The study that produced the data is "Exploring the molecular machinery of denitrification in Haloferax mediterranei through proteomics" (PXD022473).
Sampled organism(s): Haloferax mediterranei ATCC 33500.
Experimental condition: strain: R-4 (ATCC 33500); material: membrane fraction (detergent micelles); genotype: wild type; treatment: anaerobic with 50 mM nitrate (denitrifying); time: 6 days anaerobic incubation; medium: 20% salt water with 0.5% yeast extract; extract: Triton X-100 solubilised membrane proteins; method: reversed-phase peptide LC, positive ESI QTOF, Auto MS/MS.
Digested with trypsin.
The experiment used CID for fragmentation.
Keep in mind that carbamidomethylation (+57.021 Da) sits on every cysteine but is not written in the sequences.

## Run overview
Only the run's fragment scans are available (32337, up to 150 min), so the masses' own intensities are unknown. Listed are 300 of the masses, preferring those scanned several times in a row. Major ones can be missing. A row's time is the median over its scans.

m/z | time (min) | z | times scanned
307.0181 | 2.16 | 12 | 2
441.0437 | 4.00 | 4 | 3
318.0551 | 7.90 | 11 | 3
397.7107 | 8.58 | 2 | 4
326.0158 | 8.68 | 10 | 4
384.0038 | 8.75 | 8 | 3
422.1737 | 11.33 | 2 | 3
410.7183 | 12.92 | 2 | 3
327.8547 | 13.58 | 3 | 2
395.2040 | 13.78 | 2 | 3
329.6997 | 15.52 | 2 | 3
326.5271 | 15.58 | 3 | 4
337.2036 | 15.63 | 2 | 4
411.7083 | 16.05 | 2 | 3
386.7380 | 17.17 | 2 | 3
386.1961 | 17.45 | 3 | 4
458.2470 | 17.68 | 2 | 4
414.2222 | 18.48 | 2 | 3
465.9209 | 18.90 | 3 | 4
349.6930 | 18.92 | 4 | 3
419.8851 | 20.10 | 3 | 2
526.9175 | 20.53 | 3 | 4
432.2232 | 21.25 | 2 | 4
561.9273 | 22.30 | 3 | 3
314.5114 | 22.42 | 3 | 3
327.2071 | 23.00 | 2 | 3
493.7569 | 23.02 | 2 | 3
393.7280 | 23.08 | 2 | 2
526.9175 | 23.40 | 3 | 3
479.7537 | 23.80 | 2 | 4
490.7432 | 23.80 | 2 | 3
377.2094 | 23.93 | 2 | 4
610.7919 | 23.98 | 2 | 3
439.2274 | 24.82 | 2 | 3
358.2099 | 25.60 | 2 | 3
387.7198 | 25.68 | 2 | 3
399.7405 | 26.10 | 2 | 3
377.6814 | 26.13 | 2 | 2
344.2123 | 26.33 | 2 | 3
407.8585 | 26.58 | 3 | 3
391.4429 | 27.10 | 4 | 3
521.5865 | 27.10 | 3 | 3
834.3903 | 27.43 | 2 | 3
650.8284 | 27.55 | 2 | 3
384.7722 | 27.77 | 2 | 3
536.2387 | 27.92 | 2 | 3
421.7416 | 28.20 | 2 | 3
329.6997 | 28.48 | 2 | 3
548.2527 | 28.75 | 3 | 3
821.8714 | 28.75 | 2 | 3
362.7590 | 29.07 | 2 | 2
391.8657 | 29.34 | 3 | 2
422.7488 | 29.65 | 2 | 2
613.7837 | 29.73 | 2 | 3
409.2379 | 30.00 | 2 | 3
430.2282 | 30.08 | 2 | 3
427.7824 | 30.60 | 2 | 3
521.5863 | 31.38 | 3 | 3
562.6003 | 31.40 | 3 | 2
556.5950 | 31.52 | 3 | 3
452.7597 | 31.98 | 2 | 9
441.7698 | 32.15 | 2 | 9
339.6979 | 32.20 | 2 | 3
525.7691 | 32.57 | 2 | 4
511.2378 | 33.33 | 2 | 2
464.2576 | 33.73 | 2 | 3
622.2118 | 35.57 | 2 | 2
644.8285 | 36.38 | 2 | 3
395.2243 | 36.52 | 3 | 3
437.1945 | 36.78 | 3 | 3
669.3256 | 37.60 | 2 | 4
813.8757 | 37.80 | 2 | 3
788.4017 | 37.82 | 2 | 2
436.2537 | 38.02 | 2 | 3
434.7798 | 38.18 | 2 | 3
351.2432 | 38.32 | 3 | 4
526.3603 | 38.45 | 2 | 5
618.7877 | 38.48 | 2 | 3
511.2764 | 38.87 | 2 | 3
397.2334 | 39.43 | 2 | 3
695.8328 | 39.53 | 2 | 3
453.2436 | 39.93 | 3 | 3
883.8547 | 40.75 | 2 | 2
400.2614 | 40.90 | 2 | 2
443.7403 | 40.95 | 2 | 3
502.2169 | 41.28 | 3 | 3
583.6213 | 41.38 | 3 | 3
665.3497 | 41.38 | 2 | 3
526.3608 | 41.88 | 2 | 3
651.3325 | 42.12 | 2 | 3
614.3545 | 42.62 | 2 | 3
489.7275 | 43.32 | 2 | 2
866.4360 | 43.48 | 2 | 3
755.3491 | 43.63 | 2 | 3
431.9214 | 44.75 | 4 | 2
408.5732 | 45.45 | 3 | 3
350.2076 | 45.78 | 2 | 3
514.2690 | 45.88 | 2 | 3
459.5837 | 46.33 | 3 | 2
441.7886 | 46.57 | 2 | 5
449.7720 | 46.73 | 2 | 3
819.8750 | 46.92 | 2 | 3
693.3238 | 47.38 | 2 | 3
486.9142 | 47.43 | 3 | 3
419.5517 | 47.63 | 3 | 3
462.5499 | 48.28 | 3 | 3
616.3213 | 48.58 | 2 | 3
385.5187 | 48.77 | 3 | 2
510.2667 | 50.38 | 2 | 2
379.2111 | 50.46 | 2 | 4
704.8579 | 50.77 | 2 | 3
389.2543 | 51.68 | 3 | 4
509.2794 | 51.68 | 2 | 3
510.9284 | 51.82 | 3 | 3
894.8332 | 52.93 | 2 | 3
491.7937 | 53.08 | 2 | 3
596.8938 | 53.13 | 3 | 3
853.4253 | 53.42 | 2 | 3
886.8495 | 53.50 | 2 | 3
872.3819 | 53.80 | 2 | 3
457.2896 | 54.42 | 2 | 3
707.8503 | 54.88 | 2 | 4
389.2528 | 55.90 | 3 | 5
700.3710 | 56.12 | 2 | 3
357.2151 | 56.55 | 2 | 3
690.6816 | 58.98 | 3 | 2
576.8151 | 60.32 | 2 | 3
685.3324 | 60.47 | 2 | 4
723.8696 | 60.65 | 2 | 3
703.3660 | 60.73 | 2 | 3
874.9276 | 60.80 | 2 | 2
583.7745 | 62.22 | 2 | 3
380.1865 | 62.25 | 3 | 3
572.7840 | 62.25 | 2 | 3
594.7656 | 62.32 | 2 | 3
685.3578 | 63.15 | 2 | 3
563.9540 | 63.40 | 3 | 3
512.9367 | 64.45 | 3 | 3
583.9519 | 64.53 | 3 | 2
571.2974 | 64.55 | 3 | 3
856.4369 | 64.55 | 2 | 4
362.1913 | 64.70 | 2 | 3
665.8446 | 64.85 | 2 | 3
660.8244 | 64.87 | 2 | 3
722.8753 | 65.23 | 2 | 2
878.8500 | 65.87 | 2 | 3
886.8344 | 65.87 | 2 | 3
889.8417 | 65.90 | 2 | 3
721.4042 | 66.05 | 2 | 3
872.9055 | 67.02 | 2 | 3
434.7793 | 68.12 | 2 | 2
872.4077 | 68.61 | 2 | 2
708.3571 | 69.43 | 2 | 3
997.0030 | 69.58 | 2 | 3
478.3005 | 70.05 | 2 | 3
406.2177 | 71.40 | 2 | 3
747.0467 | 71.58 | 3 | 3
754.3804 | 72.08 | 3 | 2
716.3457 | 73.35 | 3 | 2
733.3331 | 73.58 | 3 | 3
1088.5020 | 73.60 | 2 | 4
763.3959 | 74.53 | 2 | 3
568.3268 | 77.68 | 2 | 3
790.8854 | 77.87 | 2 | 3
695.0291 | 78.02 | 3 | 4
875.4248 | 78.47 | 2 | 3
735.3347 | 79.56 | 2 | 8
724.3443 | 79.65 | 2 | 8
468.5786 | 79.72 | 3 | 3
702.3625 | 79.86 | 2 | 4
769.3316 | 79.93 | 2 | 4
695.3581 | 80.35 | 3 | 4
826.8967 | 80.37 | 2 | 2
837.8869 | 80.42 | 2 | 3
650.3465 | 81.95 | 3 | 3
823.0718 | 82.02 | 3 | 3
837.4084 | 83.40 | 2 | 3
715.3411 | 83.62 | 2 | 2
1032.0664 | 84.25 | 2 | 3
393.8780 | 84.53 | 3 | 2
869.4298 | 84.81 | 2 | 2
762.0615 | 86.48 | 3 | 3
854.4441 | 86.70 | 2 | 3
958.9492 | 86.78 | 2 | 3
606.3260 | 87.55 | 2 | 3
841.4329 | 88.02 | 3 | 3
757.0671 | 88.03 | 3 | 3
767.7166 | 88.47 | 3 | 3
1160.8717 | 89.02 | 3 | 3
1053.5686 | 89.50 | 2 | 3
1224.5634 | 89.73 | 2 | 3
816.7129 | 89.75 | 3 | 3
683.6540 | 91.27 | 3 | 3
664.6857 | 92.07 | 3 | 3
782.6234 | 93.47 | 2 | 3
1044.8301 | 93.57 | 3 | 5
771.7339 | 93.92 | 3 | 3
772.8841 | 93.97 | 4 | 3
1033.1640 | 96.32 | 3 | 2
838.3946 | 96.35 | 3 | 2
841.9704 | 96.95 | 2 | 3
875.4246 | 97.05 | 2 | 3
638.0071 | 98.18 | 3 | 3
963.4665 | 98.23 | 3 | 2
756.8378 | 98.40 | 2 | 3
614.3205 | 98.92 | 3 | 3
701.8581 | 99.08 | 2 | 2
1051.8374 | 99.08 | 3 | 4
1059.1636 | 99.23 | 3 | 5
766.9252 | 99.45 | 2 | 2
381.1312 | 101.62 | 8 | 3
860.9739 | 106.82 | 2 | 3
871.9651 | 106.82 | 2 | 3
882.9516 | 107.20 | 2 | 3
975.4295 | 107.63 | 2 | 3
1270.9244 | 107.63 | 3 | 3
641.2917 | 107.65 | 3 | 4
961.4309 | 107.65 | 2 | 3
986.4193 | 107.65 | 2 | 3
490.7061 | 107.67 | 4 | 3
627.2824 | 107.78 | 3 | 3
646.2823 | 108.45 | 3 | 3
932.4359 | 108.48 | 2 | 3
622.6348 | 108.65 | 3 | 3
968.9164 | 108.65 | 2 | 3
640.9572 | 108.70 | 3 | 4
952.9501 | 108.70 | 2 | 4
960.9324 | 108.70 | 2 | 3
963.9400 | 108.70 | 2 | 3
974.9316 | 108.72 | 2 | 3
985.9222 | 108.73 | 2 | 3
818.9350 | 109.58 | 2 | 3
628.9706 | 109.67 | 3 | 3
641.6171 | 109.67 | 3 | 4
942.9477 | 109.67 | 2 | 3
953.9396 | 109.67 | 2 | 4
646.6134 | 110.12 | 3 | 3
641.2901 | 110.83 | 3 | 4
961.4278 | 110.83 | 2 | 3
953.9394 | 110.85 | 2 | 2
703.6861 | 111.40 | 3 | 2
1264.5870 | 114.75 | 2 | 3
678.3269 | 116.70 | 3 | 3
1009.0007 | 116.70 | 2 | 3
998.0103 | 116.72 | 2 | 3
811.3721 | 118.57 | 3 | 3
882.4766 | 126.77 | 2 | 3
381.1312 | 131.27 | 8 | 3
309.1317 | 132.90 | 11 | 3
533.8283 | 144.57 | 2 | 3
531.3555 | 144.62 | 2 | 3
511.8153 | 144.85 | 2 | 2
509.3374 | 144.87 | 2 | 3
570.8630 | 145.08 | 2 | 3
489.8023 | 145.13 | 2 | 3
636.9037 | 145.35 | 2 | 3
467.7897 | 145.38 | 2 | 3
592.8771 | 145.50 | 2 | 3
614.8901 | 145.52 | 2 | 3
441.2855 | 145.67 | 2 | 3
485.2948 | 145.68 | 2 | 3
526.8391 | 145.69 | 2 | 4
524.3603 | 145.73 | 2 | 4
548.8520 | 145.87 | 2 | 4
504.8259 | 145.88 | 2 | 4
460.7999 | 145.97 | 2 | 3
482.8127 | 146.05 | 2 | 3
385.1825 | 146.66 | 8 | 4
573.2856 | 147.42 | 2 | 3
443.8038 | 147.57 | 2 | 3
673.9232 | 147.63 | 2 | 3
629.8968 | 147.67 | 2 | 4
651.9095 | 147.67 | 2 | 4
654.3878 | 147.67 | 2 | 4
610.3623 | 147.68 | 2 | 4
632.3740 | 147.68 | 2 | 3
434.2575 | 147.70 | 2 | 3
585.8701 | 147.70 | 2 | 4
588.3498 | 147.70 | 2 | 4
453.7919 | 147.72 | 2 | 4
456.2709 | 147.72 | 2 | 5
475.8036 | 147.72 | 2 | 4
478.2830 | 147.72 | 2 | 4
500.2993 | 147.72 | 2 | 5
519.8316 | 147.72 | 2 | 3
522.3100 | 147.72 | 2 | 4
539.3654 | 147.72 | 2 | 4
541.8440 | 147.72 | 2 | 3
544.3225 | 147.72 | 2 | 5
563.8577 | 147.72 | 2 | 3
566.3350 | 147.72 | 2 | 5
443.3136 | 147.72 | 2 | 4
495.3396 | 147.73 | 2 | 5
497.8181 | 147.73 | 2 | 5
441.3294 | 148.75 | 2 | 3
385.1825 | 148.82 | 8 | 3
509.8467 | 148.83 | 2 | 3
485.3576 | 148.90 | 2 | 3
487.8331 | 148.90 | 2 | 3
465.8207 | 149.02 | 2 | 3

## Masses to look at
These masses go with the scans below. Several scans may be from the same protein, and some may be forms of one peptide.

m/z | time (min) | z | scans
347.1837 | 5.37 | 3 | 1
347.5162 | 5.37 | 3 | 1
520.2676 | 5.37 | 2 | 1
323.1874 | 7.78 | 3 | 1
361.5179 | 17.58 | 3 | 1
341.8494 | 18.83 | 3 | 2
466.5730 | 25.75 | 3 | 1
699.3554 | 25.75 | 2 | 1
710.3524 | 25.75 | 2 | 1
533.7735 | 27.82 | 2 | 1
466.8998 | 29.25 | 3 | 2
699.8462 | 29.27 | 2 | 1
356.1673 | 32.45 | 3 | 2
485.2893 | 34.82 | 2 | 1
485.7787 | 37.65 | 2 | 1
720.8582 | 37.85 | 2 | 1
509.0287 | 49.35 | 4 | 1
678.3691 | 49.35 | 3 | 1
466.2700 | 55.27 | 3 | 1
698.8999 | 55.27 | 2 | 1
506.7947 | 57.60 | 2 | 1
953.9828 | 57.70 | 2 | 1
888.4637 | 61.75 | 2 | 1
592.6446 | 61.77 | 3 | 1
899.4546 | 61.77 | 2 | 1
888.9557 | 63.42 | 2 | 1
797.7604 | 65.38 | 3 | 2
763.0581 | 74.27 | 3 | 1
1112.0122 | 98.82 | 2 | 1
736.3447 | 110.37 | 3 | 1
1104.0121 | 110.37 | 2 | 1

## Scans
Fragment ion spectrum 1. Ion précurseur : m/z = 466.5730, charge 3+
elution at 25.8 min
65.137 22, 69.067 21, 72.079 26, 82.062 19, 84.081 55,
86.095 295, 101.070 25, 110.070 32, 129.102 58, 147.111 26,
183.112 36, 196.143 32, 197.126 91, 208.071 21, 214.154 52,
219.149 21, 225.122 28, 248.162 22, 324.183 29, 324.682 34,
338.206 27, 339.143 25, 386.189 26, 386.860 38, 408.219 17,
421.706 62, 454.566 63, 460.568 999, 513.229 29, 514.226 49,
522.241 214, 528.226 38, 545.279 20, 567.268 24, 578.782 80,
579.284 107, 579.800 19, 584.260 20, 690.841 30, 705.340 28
Possible identities:
#1 QLINSHVEDNTK, 99%
Annotation: p-H2O+++ = 460.568 | imm(L/I) = 86.095 | y9++ = 522.241 | y10++ M+1 = 579.284 | y10++ = 578.782 | y7++ = 421.706 | y1-H2O+ = 129.102 | imm(K-NH3) = 84.081 | a2+ = 214.154 | imm(H) = 110.070 | y9-H2O++ = 513.229 | b2-NH3+ = 225.122 | y6+ = 705.340 | b3-NH3+ = 338.206 | imm(V) = 72.079 | y10+++ = 386.189 | y1+ = 147.111 | int NSH = 339.143 | a1+ = 101.070 | b10-NH3++ = 567.268 | y2+ = 248.162

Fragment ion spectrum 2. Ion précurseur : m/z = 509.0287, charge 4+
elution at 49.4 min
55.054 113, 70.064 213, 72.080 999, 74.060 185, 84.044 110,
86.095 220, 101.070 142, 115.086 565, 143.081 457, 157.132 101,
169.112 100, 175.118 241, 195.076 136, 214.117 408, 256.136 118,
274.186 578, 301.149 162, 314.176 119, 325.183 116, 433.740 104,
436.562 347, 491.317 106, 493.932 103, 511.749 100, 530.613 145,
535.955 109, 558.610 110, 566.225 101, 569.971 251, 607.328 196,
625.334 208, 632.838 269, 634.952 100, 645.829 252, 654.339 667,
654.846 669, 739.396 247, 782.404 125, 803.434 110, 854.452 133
Possible identities:
#1 AAALTQAVPK[+43.0058]IDRHEDVR, 35%
Annotation: imm(V) = 72.080 | y10++ M+1 = 654.846 | y10++ = 654.339 | y2+ = 274.186 | a2+ = 115.086 | b2+ = 143.081 | b3+ = 214.117 | y10+++ = 436.562 | y10-NH3++ = 645.829 | y12++ = 739.396 | y1+ = 175.118 | imm(L/I) = 86.095 | imm(P) = 70.064 | y15+++ = 607.328 | imm(T) = 74.060 | int TQA = 301.149 | imm(Q) = 101.070 | y13++ = 803.434 | imm(E-H2O) = 84.044 | y13+++ = 535.955 | y8-NH3++ = 511.749

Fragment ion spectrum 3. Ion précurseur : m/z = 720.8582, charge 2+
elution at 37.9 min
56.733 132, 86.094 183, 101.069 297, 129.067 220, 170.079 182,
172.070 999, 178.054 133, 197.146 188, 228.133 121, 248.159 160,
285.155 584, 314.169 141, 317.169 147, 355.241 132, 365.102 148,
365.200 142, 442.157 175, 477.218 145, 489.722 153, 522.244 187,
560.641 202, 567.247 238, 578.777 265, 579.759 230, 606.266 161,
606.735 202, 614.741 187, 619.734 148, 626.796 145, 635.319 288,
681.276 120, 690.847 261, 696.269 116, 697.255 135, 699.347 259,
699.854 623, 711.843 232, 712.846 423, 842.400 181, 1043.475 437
Against scan 1, this peptide measures about 43.00 Da heavier. Recurring here: scan 1's y2+, y9++ and y10++.
Possible identities:
#1 [+43.0058]-QLINSHVEDNTK, 90%
Annotation: b1+ = 172.070 | b2+ = 285.155 | y9+ = 1043.475 | imm(Q) = 101.069 | y11++ = 635.319 | y10++ = 578.777 | p-H2O++ = 711.843 | y9++ = 522.244 | imm(L/I) = 86.094 | y7+ = 842.400 | y5+ = 606.266 | y2+ = 248.159 | y11-NH3++ = 626.796

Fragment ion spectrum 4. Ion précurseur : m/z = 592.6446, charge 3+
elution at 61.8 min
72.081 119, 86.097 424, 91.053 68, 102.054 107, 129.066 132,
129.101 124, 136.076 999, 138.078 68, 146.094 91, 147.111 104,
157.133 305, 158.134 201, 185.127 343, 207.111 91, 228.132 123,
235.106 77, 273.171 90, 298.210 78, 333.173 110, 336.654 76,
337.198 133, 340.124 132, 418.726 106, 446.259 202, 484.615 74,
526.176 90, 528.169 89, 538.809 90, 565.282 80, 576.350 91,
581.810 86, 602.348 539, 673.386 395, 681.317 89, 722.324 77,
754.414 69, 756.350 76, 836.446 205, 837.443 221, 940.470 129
Possible identities:
#1 AIIVQNDGEYAGVIGEK, 99%
Annotation: imm(Y) = 136.076 | y6+ = 602.348 | imm(L/I) = 86.097 | y7+ = 673.386 | b2+ = 185.127 | a2+ = 157.133 | y8+ M+1 = 837.443 | y8+ = 836.446 | y4+ = 446.259 | y7++ = 337.198 | int AG = 129.066 | b9+ = 940.470 | y1-H2O+ = 129.101 | int VQ = 228.132 | imm(V) = 72.081 | y3+ = 333.173 | imm(E) = 102.054 | y8++ = 418.726 | y1+ = 147.111 | int YA-CO = 207.111 | y5++ = 273.171 | y13-H2O++ = 681.317 | b3+ = 298.210 | int YA = 235.106 | b7+ = 754.414

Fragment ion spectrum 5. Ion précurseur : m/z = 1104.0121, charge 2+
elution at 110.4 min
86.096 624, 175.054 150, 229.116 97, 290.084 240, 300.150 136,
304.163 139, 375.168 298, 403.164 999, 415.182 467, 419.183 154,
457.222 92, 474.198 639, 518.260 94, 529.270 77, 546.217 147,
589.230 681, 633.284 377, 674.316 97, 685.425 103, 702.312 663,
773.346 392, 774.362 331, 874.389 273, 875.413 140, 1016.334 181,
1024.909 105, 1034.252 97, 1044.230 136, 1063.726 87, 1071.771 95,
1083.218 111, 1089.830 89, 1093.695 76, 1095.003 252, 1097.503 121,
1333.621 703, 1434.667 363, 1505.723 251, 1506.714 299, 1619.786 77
Possible identities:
#1 [+43.0058]-MDIADIATPDFIEVDVDER, 90%
Annotation: b3+ = 403.164 | y11+ = 1333.621 | b5+ = 589.230 | b6+ = 702.312 | b4+ = 474.198 | imm(L/I) = 86.096 | int DIAD = 415.182 | b7+ = 773.346 | y5+ = 633.284 | y12+ = 1434.667 | y13+ M+1 = 1506.714 | a3+ = 375.168 | b8+ = 874.389 | p-H2O++ = 1095.003 | y13+ = 1505.723 | b2+ = 290.084 | y3+ = 419.183 | b1+ = 175.054 | y2+ = 304.163 | int DI = 229.116 | a6+ = 674.316 | y4+ = 518.260

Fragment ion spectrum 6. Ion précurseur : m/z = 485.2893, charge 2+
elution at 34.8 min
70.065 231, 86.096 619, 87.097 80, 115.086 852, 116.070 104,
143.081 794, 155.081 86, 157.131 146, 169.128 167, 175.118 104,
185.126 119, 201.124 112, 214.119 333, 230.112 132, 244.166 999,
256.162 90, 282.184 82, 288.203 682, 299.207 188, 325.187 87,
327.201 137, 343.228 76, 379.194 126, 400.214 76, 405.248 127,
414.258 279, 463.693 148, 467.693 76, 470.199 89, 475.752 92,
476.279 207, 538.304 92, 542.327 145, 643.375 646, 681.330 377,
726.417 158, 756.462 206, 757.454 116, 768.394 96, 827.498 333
Possible identities:
#1 AAALTQAVPK, 99%
Annotation: y2+ = 244.166 | a2+ = 115.086 | b2+ = 143.081 | y6+ = 643.375 | imm(L/I) = 86.096 | y8+ = 827.498 | b3+ = 214.119 | y8++ = 414.258 | imm(P) = 70.065 | p-H2O++ = 476.279 | y7+ = 756.462 | a4+ = 299.207 | b8+ = 726.417 | y5+ = 542.327 | b4+ = 327.201 | int TQ = 230.112 | y8-H2O++ = 405.248 | b6-H2O+ = 538.304 | y3+ = 343.228

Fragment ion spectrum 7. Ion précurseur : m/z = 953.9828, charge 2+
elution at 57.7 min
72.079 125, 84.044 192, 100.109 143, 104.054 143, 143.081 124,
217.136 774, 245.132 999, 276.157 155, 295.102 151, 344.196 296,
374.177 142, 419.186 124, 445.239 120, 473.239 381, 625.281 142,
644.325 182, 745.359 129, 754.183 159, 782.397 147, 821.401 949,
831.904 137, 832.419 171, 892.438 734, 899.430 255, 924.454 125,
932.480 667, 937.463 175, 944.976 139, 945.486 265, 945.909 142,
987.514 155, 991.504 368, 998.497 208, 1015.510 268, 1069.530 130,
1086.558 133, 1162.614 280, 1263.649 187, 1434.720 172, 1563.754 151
Possible identities:
#1 MLVEGNTK[+43.0058]VAPVYEGEK, 90%
Annotation: b2+ = 245.132 | y7+ = 821.401 | a2+ = 217.136 | y8+ = 892.438 | b4+ = 473.239 | y9+ = 991.504 | b3+ = 344.196 | y10+ = 1162.614 | b9+ = 1015.510 | p-NH3++ = 945.486 | b8-NH3+ = 899.430 | b9-NH3+ = 998.497 | imm(E-H2O) = 84.044 | y11+ = 1263.649 | y13+ = 1434.720 | y2+ = 276.157 | y14+ = 1563.754 | y14++ = 782.397 | imm(M) = 104.054 | y5+ = 625.281 | p-H2O++ = 944.976 | y15++ = 831.904 | b10+ = 1086.558 | b10-NH3+ = 1069.530 | b7+ = 745.359 | imm(V) = 72.079

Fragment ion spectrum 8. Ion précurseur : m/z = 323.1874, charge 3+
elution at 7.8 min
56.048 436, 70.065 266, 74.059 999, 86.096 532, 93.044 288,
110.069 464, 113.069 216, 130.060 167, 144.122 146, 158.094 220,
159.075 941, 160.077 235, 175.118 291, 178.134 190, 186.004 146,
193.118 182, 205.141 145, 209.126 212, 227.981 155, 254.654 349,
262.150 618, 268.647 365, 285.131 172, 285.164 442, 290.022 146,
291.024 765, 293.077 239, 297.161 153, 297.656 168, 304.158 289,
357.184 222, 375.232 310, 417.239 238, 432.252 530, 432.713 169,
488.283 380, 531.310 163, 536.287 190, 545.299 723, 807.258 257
Possible identities:
#1 LREHGISR, 99%
Annotation: y2+ = 262.150 | imm(L/I) = 86.096 | y4+ = 432.252 | imm(H) = 110.069 | y5++ = 285.164 | b4++ = 268.647 | y3+ = 375.232 | y1+ = 175.118 | y1-NH3+ = 158.094 | b4+ = 536.287 | b5++ = 297.161

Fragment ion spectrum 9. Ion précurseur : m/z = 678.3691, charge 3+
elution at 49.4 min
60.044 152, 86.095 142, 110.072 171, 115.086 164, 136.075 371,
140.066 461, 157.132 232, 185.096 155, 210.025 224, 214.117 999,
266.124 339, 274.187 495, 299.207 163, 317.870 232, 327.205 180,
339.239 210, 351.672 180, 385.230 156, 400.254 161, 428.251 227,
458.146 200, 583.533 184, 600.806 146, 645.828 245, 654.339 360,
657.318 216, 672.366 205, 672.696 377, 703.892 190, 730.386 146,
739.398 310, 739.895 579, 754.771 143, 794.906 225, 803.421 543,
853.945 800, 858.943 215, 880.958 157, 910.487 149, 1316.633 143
Possible identities:
#1 AAALTQAVPK[+43.0058]IDRHEDVR, 35%
Annotation: b3+ = 214.117 | y14++ = 853.945 | y13++ = 803.421 | y2+ = 274.187 | p-NH3+++ = 672.696 | y10++ = 654.339 | y12++ = 739.398 | y10-NH3++ = 645.828 | b5+ = 428.251 | y13-NH3++ = 794.906 | p-H2O+++ = 672.366 | y11++ = 703.892 | b4+ = 327.205 | imm(H) = 110.072 | a2+ = 115.086 | a4+ = 299.207 | a5+ = 400.254 | y15++ = 910.487 | y12-H2O++ = 730.386 | imm(L/I) = 86.095

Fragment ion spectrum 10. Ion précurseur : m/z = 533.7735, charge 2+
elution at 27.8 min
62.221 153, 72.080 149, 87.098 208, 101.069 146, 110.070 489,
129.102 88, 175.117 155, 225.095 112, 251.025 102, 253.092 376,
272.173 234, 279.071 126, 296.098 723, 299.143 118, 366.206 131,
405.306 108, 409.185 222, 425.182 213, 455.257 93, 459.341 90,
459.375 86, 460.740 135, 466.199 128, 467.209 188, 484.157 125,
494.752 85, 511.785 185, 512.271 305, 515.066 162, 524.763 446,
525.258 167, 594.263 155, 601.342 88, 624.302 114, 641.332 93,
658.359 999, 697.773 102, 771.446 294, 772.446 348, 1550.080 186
Possible identities:
#1 [+43.0058]-DHLGQAINR, 85%
Annotation: y6+ = 658.359 | b2+ = 296.098 | imm(H) = 110.070 | p-H2O++ = 524.763 | y7+ = 771.446 | b3+ = 409.185 | p-NH3++ = 525.258 | y1+ = 175.117 | b5+ = 594.263 | b4+ = 466.199 | y6-NH3+ = 641.332 | y5+ = 601.342

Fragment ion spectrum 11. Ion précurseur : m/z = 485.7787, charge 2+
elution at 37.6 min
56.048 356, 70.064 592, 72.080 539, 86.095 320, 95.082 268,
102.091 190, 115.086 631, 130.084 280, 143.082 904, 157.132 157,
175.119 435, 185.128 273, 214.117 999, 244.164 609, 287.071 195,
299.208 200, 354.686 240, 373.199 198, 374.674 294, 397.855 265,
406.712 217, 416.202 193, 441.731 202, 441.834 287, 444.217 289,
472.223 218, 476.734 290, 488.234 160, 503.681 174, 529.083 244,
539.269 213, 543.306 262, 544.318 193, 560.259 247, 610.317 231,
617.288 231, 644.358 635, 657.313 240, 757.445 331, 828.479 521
Against scan 6, this peptide measures about 0.98 Da heavier. Recurring here: that scan's b2+, b3+ and y2+. Moved by the same mass: scan 6's y5+ to 543.306, y6+ to 644.358, y7+ to 757.445, y8+ to 828.479.
Possible identities:
#1 AAALTQ[+0.9840]AVPK, 85%
Annotation: b3+ = 214.117 | b2+ = 143.082 | y6+ = 644.358 | a2+ = 115.086 | y2+ = 244.164 | imm(P) = 70.064 | imm(V) = 72.080 | y8+ = 828.479 | y7+ = 757.445 | imm(L/I) = 86.095 | y1-NH3+ = 130.084 | int AL = 185.128 | y5+ = 543.306 | b7-H2O+ = 610.317 | int AL-CO = 157.132

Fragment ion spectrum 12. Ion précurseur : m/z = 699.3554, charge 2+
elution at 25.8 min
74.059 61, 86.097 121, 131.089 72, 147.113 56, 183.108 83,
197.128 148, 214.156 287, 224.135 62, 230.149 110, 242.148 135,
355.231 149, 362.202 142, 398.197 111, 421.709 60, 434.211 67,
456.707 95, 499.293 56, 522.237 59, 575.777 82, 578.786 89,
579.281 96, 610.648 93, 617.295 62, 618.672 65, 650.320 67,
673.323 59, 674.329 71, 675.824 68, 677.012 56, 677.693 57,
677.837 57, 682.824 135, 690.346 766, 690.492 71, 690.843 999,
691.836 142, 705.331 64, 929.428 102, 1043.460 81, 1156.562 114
The same neutral mass as scan 1, at another charge and at about the same time. Recurring here: that scan's y1+, y6+, y7++, y9++ and y10++.
Possible identities:
#1 QLINSHVEDNTK, 99%
Annotation: p-NH3++ = 690.843 | p-H2O++ = 690.346 | a2+ = 214.156 | b3+ = 355.231 | y3+ = 362.202 | b2+ = 242.148 | imm(L/I) = 86.097 | y10+ = 1156.562 | y2-H2O+ = 230.149 | y8+ = 929.428 | y8-NH3++ = 456.707 | y10++ = 578.786 | b10++ = 575.777 | y9+ = 1043.460 | y6+ = 705.331 | b11-H2O++ = 617.295 | b2-H2O+ = 224.135 | imm(T) = 74.059 | y7++ = 421.709 | y9++ = 522.237 | y1+ = 147.113

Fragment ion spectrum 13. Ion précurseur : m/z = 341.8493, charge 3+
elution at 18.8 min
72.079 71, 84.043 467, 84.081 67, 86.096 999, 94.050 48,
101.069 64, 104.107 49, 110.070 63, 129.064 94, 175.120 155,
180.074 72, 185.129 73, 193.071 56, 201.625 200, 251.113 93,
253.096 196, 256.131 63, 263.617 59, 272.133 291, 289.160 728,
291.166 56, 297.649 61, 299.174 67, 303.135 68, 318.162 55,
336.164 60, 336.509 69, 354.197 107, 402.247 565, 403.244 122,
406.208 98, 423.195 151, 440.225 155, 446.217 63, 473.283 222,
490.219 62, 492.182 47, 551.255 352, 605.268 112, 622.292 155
Relative to scan 10, the neutral mass is about 43.01 Da lighter. The peaks in common include scan 10's y1+. Moved by the same mass: scan 10's b2+ to 253.096, b4+ to 423.195, b5+ to 551.255.
Possible identities:
#1 DHLGQAINR, 99%
Annotation: imm(L/I) = 86.096 | y2+ = 289.160 | y3+ = 402.247 | imm(Q-NH3) = 84.043 | b5+ = 551.255 | y2-NH3+ = 272.133 | y4+ = 473.283 | y3++ = 201.625 | b2+ = 253.096 | b6+ = 622.292 | y1+ = 175.120 | b4+ = 423.195 | b6-NH3+ = 605.268 | int AI = 185.129 | b6-NH3++ = 303.135 | imm(Q) = 101.069 | imm(H) = 110.070

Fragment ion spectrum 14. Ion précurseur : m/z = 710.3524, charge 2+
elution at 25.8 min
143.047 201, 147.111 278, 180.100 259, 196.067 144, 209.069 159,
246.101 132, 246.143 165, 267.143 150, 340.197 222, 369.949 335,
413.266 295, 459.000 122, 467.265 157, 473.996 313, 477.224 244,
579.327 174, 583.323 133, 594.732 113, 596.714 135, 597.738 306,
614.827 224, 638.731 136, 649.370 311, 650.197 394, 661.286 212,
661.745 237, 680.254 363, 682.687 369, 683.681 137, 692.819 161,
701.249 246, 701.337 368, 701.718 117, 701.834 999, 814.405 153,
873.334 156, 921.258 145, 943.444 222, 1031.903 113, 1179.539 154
Possible identities: no reliable match

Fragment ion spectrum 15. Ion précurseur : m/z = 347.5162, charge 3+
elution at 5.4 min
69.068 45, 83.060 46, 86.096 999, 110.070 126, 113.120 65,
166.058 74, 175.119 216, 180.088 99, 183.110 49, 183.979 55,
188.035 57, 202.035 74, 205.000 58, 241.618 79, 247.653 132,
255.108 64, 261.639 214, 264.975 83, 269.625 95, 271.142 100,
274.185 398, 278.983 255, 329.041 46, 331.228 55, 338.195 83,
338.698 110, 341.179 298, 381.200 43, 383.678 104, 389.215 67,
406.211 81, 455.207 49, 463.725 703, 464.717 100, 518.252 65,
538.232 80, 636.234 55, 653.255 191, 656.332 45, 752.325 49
Possible identities:
#1 IDRHEDVR via the M+1 peak, 99%
Annotation: imm(L/I) = 86.096 | y7++ = 463.725 | y2+ = 274.185 | p-H2O+++ = 341.179 | y1+ = 175.119 | b4++ = 261.639 | imm(H) = 110.070 | b6++ = 383.678 | y6+++ = 271.142 | y6++ = 406.211 | int DRHE = 538.232 | y3+ = 389.215 | y4+ = 518.252 | y7-NH3++ = 455.207

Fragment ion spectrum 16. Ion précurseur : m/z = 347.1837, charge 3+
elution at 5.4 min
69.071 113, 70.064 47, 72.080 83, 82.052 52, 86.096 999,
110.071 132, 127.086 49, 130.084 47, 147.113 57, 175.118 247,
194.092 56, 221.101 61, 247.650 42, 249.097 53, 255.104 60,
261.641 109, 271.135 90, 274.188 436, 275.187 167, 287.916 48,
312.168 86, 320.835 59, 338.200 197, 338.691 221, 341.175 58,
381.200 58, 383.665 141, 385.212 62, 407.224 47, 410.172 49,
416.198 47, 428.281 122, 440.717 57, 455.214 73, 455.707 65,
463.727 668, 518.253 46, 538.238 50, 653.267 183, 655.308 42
Possible identities:
#1 IDRHEDVR, 90%
Annotation: imm(L/I) = 86.096 | y7++ = 463.727 | y2+ = 274.188 | y1+ = 175.118 | imm(H) = 110.071 | b4++ = 261.641 | imm(V) = 72.080 | y7-NH3++ = 455.214 | b3+ = 385.212 | p-H2O+++ = 341.175 | y4+ = 518.253 | y5+ = 655.308

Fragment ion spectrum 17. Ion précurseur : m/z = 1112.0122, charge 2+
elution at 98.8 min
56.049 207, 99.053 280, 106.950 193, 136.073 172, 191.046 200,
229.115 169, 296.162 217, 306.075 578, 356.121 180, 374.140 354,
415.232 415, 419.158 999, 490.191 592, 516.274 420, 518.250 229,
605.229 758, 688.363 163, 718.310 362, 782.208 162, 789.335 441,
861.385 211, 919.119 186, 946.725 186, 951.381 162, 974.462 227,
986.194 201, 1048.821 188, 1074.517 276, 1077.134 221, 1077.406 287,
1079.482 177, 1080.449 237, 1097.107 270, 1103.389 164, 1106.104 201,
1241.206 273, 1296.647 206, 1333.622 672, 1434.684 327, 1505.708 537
Relative to scan 5, this peptide measures about 16.00 Da heavier. Shared peaks include that scan's y4+, y11+, y12+ and y13+. Shifted by that mass: that scan's b2+ to 306.075, b3+ to 419.158, b4+ to 490.191, b5+ to 605.229, b6+ to 718.310.
Possible identities:
#1 [+43.0058]-M[+15.9949]DIADIATPDFIEVDVDER, 90%
Annotation: b3+ = 419.158 | b5+ = 605.229 | y11+ = 1333.622 | b4+ = 490.191 | b2+ = 306.075 | y13+ = 1505.708 | b7+ = 789.335 | b6+ = 718.310 | y12+ = 1434.684 | y4+ = 518.250 | y8+ = 974.462 | y7+ = 861.385 | b1+ = 191.046

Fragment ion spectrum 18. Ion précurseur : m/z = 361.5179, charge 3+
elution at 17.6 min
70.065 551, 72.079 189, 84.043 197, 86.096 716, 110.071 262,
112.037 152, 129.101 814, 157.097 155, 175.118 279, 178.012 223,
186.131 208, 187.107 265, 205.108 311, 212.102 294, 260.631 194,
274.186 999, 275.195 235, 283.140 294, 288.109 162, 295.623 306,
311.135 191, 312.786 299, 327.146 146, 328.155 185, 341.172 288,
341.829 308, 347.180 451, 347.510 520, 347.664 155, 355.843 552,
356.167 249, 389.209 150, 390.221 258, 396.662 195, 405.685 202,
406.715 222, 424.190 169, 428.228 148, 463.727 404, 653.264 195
Relative to scan 16, this peptide measures about 43.00 Da heavier. Shared peaks include scan 16's y1+, y2+ and y7++. Shifted by that mass, divided by the ion's charge: that scan's b4++ to 283.140.
Possible identities:
#1 [+43.0058]-IDRHEDVR, 75%
Annotation: y2+ = 274.186 | a1+ = 129.101 | imm(L/I) = 86.096 | p-NH3+++ = 355.843 | y7++ = 463.727 | b4++ = 283.140 | y1+ = 175.118 | imm(H) = 110.071 | imm(E-H2O) = 84.043 | b6-NH3++ = 396.662 | imm(V) = 72.079 | y5++ = 328.155 | b1+ = 157.097 | b5++ = 347.664 | y3+ = 389.209 | b3+ = 428.228

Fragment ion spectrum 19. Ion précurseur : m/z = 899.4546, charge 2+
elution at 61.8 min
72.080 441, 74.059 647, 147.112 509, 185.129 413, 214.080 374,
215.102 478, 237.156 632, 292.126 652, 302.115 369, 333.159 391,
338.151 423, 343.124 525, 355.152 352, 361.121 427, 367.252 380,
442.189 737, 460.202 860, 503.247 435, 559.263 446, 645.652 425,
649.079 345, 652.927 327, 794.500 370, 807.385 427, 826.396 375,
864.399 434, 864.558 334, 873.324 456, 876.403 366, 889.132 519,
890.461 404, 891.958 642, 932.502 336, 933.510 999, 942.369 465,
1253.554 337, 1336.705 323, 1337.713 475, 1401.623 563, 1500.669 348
Possible identities:
#1 AIIVQNDGEYAGVIGEK plus a sodium ion in place of a proton (+21.982 Da), site not determined, 30%
Annotation: int YAG = 292.126 | y13+ = 1401.623 | y1+ = 147.112 | imm(V) = 72.080 | y10-NH3++ = 503.247 | y15++ = 807.385 | b2+ = 185.129 | p-H2O++ = 890.461 | y14+ = 1500.669 | b12+ = 1253.554

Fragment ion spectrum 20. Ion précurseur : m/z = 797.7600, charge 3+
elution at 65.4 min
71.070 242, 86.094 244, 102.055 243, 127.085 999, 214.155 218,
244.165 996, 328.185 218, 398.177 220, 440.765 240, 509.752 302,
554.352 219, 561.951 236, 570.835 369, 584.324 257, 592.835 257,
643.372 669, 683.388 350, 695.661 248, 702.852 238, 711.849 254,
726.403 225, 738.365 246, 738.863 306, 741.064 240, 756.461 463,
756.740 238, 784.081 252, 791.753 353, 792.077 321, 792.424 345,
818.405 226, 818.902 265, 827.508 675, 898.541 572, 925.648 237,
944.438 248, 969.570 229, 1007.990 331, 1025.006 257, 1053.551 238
Possible identities:
#1 QLINSHVEDNTK[+43.0058]AAALTQAVPK, 35%
Annotation: y2+ = 244.165 | y8+ = 827.508 | y6+ = 643.372 | y9+ = 898.541 | y7+ = 756.461 | y11++ = 570.835 | p-H2O+++ = 791.753 | b7+ = 792.424 | p-NH3+++ = 792.077 | b13-NH3++ = 738.863 | b9-H2O++ = 509.752 | b15++ M+1 = 818.902 | b19++ = 1025.006 | b12++ = 711.849 | b13-H2O++ = 738.365 | imm(L/I) = 86.094 | imm(E) = 102.055 | y9-H2O++ = 440.765 | b12-H2O++ = 702.852 | y10+ = 969.570 | b15++ = 818.405 | a2+ = 214.155

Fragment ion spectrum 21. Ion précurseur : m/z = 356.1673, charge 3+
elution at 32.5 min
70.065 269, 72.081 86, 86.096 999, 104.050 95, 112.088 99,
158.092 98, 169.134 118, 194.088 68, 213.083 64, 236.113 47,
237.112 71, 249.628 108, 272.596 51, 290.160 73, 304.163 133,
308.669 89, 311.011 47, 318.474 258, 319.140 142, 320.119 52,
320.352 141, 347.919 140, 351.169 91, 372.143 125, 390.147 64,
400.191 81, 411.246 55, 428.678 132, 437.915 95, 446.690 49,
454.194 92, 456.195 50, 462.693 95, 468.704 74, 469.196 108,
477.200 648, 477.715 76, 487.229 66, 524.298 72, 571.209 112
Possible identities: no reliable match

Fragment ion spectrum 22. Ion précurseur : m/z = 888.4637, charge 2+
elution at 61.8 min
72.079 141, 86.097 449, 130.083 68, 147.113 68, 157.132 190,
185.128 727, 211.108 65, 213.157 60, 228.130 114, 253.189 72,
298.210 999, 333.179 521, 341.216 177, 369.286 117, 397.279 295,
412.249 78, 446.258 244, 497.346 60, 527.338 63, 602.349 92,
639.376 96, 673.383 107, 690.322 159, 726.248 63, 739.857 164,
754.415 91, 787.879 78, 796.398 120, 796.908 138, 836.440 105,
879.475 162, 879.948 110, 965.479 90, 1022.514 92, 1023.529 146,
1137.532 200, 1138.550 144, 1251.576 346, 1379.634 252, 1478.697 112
Same neutral mass as scan 4, in a different charge state and at about the same time. Recurring here: scan 4's b3+, b7+, y1+, y3+, y4+, y6+, y7+ and y8+.
Possible identities:
#1 AIIVQNDGEYAGVIGEK, 99%
Annotation: b3+ = 298.210 | b2+ = 185.128 | y3+ = 333.179 | imm(L/I) = 86.097 | y12+ = 1251.576 | b4+ = 397.279 | y13+ = 1379.634 | y4+ = 446.258 | y11+ = 1137.532 | a2+ = 157.132 | int IVQ = 341.216 | y14++ = 739.857 | y13++ = 690.322 | imm(V) = 72.079 | y15++ = 796.398 | a4+ = 369.286 | y14+ = 1478.697 | p-NH3++ = 879.948 | y7+ = 673.383 | y8+ = 836.440 | b6+ = 639.376 | y10+ = 1022.514 | y6+ = 602.349 | b7+ = 754.415 | y9+ = 965.479 | y15-NH3++ = 787.879 | y1+ = 147.113 | y1-NH3+ = 130.083 | int IV = 213.157

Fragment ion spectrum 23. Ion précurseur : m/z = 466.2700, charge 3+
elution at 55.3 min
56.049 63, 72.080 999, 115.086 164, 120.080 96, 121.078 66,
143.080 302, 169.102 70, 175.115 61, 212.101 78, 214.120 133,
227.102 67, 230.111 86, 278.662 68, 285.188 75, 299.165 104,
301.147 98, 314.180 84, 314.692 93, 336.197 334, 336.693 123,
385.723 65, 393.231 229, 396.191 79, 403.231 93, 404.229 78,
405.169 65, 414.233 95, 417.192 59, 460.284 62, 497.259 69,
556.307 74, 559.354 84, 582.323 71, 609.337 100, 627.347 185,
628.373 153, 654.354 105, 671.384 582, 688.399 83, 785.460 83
Compared with scan 6, this peptide measures about 427.22 Da heavier. Recurring here: scan 6's b2+ and b3+. Moved by the same mass: that scan's y2+ to 671.384 (y5+ here).
Possible identities:
#1 AAALTQAVPK[+43.0058]IDR, 90%
Annotation: imm(V) = 72.080 | y5+ = 671.384 | y5++ = 336.197 | b2+ = 143.080 | b7+ = 627.347 | a2+ = 115.086 | b3+ = 214.120 | y5-NH3+ = 654.354 | b7-H2O+ = 609.337 | int ALTQ = 414.233 | y3+ = 403.231 | b6+ = 556.307 | y4-H2O++ = 278.662 | y6++ = 385.723

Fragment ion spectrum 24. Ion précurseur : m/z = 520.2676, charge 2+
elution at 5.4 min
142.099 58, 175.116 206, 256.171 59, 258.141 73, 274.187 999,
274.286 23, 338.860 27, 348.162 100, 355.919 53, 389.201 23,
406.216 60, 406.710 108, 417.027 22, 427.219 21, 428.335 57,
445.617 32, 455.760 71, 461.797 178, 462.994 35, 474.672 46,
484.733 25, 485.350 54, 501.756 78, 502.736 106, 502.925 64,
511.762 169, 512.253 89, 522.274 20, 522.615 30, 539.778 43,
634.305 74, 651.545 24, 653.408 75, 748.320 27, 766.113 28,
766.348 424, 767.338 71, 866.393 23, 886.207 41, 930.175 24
Possible identities:
#1 IDRHEDVR, 95%
Annotation: y2+ = 274.187 | b6+ = 766.348 | y1+ = 175.116 | p-NH3++ = 511.762 | b5-NH3+ = 634.305 | y6++ = 406.216 | b4+ = 522.274

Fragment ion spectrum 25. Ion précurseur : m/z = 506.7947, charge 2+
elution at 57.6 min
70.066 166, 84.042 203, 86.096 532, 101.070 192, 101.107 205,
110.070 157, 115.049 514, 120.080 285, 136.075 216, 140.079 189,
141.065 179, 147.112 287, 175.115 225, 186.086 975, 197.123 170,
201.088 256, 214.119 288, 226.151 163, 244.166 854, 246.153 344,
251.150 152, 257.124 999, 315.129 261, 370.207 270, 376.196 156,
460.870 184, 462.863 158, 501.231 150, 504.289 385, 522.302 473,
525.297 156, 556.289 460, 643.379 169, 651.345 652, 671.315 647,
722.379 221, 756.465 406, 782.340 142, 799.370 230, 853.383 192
Compared with scan 6, the neutral mass is about 43.01 Da heavier. Shared peaks include scan 6's y2+, y6+ and y7+. Moved by the same mass: scan 6's b2+ to 186.086, b3+ to 257.124, b4+ to 370.207.
Possible identities:
#1 [+43.0058]-AAALTQAVPK, 90%
Annotation: b3+ = 257.124 | b2+ = 186.086 | y2+ = 244.166 | imm(L/I) = 86.096 | b1+ = 115.049 | y7+ = 756.465 | y1+ = 147.112 | b4+ = 370.207 | imm(K) = 101.107 | imm(Q) = 101.070 | y6+ = 643.379 | imm(P) = 70.066 | y5-NH3+ = 525.297

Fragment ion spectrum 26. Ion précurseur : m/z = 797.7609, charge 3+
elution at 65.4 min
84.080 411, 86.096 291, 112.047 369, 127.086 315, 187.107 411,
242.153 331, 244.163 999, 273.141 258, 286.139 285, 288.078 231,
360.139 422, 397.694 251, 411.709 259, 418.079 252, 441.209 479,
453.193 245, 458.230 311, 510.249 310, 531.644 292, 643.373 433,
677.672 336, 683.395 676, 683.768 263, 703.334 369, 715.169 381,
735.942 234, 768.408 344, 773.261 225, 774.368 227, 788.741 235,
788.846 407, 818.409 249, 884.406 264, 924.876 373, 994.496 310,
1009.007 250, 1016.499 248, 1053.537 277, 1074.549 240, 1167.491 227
Possible identities: no confident match

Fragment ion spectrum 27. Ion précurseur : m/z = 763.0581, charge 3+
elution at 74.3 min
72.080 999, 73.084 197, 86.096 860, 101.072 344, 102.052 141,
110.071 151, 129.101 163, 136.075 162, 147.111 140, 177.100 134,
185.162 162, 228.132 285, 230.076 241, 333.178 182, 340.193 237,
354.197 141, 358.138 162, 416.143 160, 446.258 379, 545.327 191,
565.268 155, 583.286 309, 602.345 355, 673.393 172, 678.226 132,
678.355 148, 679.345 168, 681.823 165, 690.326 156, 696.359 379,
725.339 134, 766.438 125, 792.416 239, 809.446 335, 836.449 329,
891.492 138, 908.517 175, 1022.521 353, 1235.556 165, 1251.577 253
Against scan 22, the neutral mass is about 511.24 Da heavier. Recurring here: scan 22's y3+, y4+, y6+, y7+, y8+, y10+, y12+ and y13++. Shifted by that mass: scan 22's b2+ to 696.359 (b6+ here), b3+ to 809.446 (b7+ here), b4+ to 908.517 (b8+ here).
Possible identities:
#1 ENPK[+43.0058]AIIVQNDGEYAGVIGEK, 70%
#2 [+43.0058]-ENPKAIIVQNDGEYAGVIGEK, 15%
The fragments leave the site open.
Annotation (top candidate): imm(V) = 72.080 | imm(L/I) = 86.096 | y4+ = 446.258 | b6+ = 696.359 | y6+ = 602.345 | y10+ = 1022.521 | imm(Q) = 101.072 | b7+ = 809.446 | y8+ = 836.449 | b5+ = 583.286 | int VQ = 228.132 | y12+ = 1251.577 | int ND = 230.076 | b7-NH3+ = 792.416 | imm(V) M+1 = 73.084 | y5+ = 545.327 | y3+ = 333.178 | b8+ = 908.517 | y7+ = 673.393 | b6-NH3+ = 679.345 | y13-NH3++ = 681.823 | y1-H2O+ = 129.101 | imm(Y) = 136.075 | y13++ = 690.326 | b5-H2O+ = 565.268 | b6-H2O+ = 678.355 | y1+ = 147.111 | b8-NH3+ = 891.492

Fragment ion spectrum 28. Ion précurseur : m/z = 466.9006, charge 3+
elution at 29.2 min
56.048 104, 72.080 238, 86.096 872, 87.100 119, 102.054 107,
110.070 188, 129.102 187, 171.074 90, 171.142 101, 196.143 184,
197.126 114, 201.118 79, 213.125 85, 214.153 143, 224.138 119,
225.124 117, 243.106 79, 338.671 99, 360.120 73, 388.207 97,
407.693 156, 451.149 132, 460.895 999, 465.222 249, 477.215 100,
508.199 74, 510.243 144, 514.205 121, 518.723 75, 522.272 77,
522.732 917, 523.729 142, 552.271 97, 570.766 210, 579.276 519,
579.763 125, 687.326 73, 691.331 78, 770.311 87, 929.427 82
Possible identities:
#1 QLIN[+0.9840]SHVEDNTK, 50%
Annotation: p-H2O+++ = 460.895 | y9++ = 522.732 | imm(L/I) = 86.096 | y10++ = 579.276 | y8++ = 465.222 | imm(V) = 72.080 | y10-NH3++ = 570.766 | imm(H) = 110.070 | y1-H2O+ = 129.102 | b9-H2O++ = 510.243 | a2+ = 214.153 | imm(L/I) M+1 = 87.100 | b2-H2O+ = 224.138 | b2-NH3+ = 225.124 | imm(E) = 102.054 | b6-H2O++ = 338.671 | b7-H2O++ = 388.207 | y8+ = 929.427 | y6-H2O+ = 687.326

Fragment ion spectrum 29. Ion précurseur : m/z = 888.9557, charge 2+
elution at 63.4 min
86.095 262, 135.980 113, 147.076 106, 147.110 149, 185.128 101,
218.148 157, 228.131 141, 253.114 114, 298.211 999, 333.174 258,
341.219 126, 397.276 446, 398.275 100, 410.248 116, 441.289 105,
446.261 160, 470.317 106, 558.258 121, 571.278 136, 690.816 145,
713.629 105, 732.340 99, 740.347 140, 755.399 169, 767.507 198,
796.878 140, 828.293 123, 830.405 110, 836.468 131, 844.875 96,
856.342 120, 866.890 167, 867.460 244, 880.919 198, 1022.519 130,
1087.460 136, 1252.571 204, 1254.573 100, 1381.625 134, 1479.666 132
Compared with scan 22, the neutral mass is about 0.98 Da heavier. Shared peaks include scan 22's b2+, b3+, b4+, y1+, y3+, y4+ and y10+. Moved by the same mass, divided by the ion's charge: that scan's b7+ to 755.399, y12+ to 1252.571, y13++ to 690.816, y14++ to 740.347, y15++ to 796.878.
Possible identities:
#1 AIIVQN[+0.9840]DGEYAGVIGEK, 95%
Annotation: b3+ = 298.211 | b4+ = 397.276 | imm(L/I) = 86.095 | y3+ = 333.174 | y12+ = 1252.571 | b7+ = 755.399 | y4+ = 446.261 | y1+ = 147.110 | y13++ = 690.816 | y15++ = 796.878 | y14++ = 740.347 | y8+ = 836.468 | y10+ = 1022.519 | int IVQ = 341.219 | b2+ = 185.128

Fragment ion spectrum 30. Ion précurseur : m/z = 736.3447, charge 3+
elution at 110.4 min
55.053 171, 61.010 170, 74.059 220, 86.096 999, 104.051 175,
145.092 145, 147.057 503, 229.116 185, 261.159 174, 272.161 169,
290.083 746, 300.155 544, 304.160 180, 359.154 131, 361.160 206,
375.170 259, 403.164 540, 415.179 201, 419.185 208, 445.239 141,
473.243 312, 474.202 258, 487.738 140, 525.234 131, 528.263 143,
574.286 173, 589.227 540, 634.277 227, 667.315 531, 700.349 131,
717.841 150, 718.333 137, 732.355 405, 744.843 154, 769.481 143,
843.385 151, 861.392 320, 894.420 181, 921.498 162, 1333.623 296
Same neutral mass as scan 5, in a different charge state and at about the same time. Recurring here: scan 5's b2+, b3+, b4+, b5+, y2+, y3+ and y11+.
Possible identities:
#1 [+43.0058]-MDIADIATPDFIEVDVDER, 90%
Annotation: imm(L/I) = 86.096 | b2+ = 290.083 | int DIA = 300.155 | b3+ = 403.164 | b5+ = 589.227 | y11++ = 667.315 | a1+ = 147.057 | y6+ = 732.355 | y7+ = 861.392 | y11+ = 1333.623 | a3+ = 375.170 | b4+ = 474.202 | imm(T) = 74.059 | y3+ = 419.185 | int DIAD = 415.179 | int DI = 229.116 | y16-NH3++ = 894.420 | y2+ = 304.160 | imm(M) = 104.051 | int FI = 261.159 | y13-NH3++ = 744.843 | y7-H2O+ = 843.385 | y12++ = 717.841 | y8++ = 487.738

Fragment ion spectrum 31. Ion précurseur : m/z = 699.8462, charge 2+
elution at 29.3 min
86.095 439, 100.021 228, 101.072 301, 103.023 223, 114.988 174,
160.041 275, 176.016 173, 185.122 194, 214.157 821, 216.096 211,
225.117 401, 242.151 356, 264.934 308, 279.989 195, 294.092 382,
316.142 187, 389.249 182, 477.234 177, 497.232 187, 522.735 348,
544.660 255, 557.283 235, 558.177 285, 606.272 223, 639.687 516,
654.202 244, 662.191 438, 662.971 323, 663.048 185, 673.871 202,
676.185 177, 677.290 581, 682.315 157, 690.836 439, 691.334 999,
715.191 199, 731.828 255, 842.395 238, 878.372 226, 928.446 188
Possible identities: no reliable match

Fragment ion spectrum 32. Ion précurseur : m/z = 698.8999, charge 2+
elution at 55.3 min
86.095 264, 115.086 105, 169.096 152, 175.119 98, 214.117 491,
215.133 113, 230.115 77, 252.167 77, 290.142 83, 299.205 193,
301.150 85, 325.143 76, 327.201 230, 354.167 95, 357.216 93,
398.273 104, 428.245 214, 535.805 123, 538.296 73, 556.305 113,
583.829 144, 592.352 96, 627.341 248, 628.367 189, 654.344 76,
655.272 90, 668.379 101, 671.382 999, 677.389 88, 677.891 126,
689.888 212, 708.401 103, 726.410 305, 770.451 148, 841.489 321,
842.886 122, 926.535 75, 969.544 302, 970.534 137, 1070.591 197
The same neutral mass as scan 23, at another charge and at about the same time. Shared peaks include scan 23's b3+, b6+, b7+ and y5+.
Possible identities:
#1 AAALTQAVPK[+43.0058]IDR, 85%
Annotation: y5+ = 671.382 | b3+ = 214.117 | y7+ = 841.489 | b8+ = 726.410 | y8+ = 969.544 | imm(L/I) = 86.095 | b7+ = 627.341 | b4+ = 327.201 | b5+ = 428.245 | p-H2O++ = 689.888 | y9+ = 1070.591 | a4+ = 299.205 | y6+ = 770.451 | y10-NH3++ = 583.829 | y9++ = 535.805 | b6+ = 556.305 | a2+ = 115.086 | b8-H2O+ = 708.401 | y1+ = 175.119 | y10++ = 592.352 | int TQA = 301.150 | y2+ = 290.142 | int TQ = 230.115 | y5-NH3+ = 654.344 | b6-H2O+ = 538.296

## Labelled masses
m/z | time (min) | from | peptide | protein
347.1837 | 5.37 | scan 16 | IDRHEDVR | cbs
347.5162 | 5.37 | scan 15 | IDRHEDVR via the M+1 peak | cbs
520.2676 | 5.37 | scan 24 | IDRHEDVR | cbs
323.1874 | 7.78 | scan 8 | LREHGISR | cbs
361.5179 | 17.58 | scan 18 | [+43.0058]-IDRHEDVR (uncertain) | cbs, if the peptide is right
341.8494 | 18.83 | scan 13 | DHLGQAINR | cbs
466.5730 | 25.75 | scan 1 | QLINSHVEDNTK | cbs
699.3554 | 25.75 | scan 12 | QLINSHVEDNTK | cbs
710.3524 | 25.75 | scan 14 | unassigned | -
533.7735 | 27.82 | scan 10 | [+43.0058]-DHLGQAINR | cbs
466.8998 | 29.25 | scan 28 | QLIN[+0.9840]SHVEDNTK (only a guess) | cbs, if the peptide is right
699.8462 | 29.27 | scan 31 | unassigned | -
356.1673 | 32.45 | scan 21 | unassigned | -
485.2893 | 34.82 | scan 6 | AAALTQAVPK | cbs
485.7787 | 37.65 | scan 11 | AAALTQ[+0.9840]AVPK | cbs
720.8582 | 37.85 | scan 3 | [+43.0058]-QLINSHVEDNTK | cbs
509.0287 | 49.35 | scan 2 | AAALTQAVPK[+43.0058]IDRHEDVR (only a guess) | cbs, if the peptide is right
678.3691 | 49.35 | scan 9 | AAALTQAVPK[+43.0058]IDRHEDVR (only a guess) | cbs, if the peptide is right
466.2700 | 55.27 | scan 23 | AAALTQAVPK[+43.0058]IDR | cbs
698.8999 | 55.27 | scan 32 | AAALTQAVPK[+43.0058]IDR | cbs
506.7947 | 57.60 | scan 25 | [+43.0058]-AAALTQAVPK | cbs
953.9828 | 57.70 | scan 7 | MLVEGNTK[+43.0058]VAPVYEGEK | cbs
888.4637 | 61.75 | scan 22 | AIIVQNDGEYAGVIGEK | cbs
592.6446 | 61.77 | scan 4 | AIIVQNDGEYAGVIGEK | cbs
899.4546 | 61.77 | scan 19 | AIIVQNDGEYAGVIGEK + a sodium ion in place of a proton (+21.982 Da) (site open) (only a guess) | cbs, if the peptide is right
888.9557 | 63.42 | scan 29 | AIIVQN[+0.9840]DGEYAGVIGEK | cbs
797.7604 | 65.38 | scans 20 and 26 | QLINSHVEDNTK[+43.0058]AAALTQAVPK (only a guess) | cbs, if the peptide is right
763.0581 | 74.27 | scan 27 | ENPK[+43.0058]AIIVQNDGEYAGVIGEK (site uncertain) | cbs
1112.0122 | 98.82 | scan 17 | [+43.0058]-M[+15.9949]DIADIATPDFIEVDVDER | cbs
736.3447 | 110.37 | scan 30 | [+43.0058]-MDIADIATPDFIEVDVDER | cbs
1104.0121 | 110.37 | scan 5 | [+43.0058]-MDIADIATPDFIEVDVDER | cbs

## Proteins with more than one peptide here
- Scans 1, 3, 4, 5, 6, 7, 8, 10, 11, 12, 13, 15, 16, 17, 22, 23, 24, 25, 27, 29, 30 and 32: 10 peptides of CBS domain-containing protein (cbs, I3R769). These scans cover residues 1-19, 30-80, 85-101 and 139-155 of its 380 residues. Scans 2, 9, 18, 19, 20 and 28 may belong here too.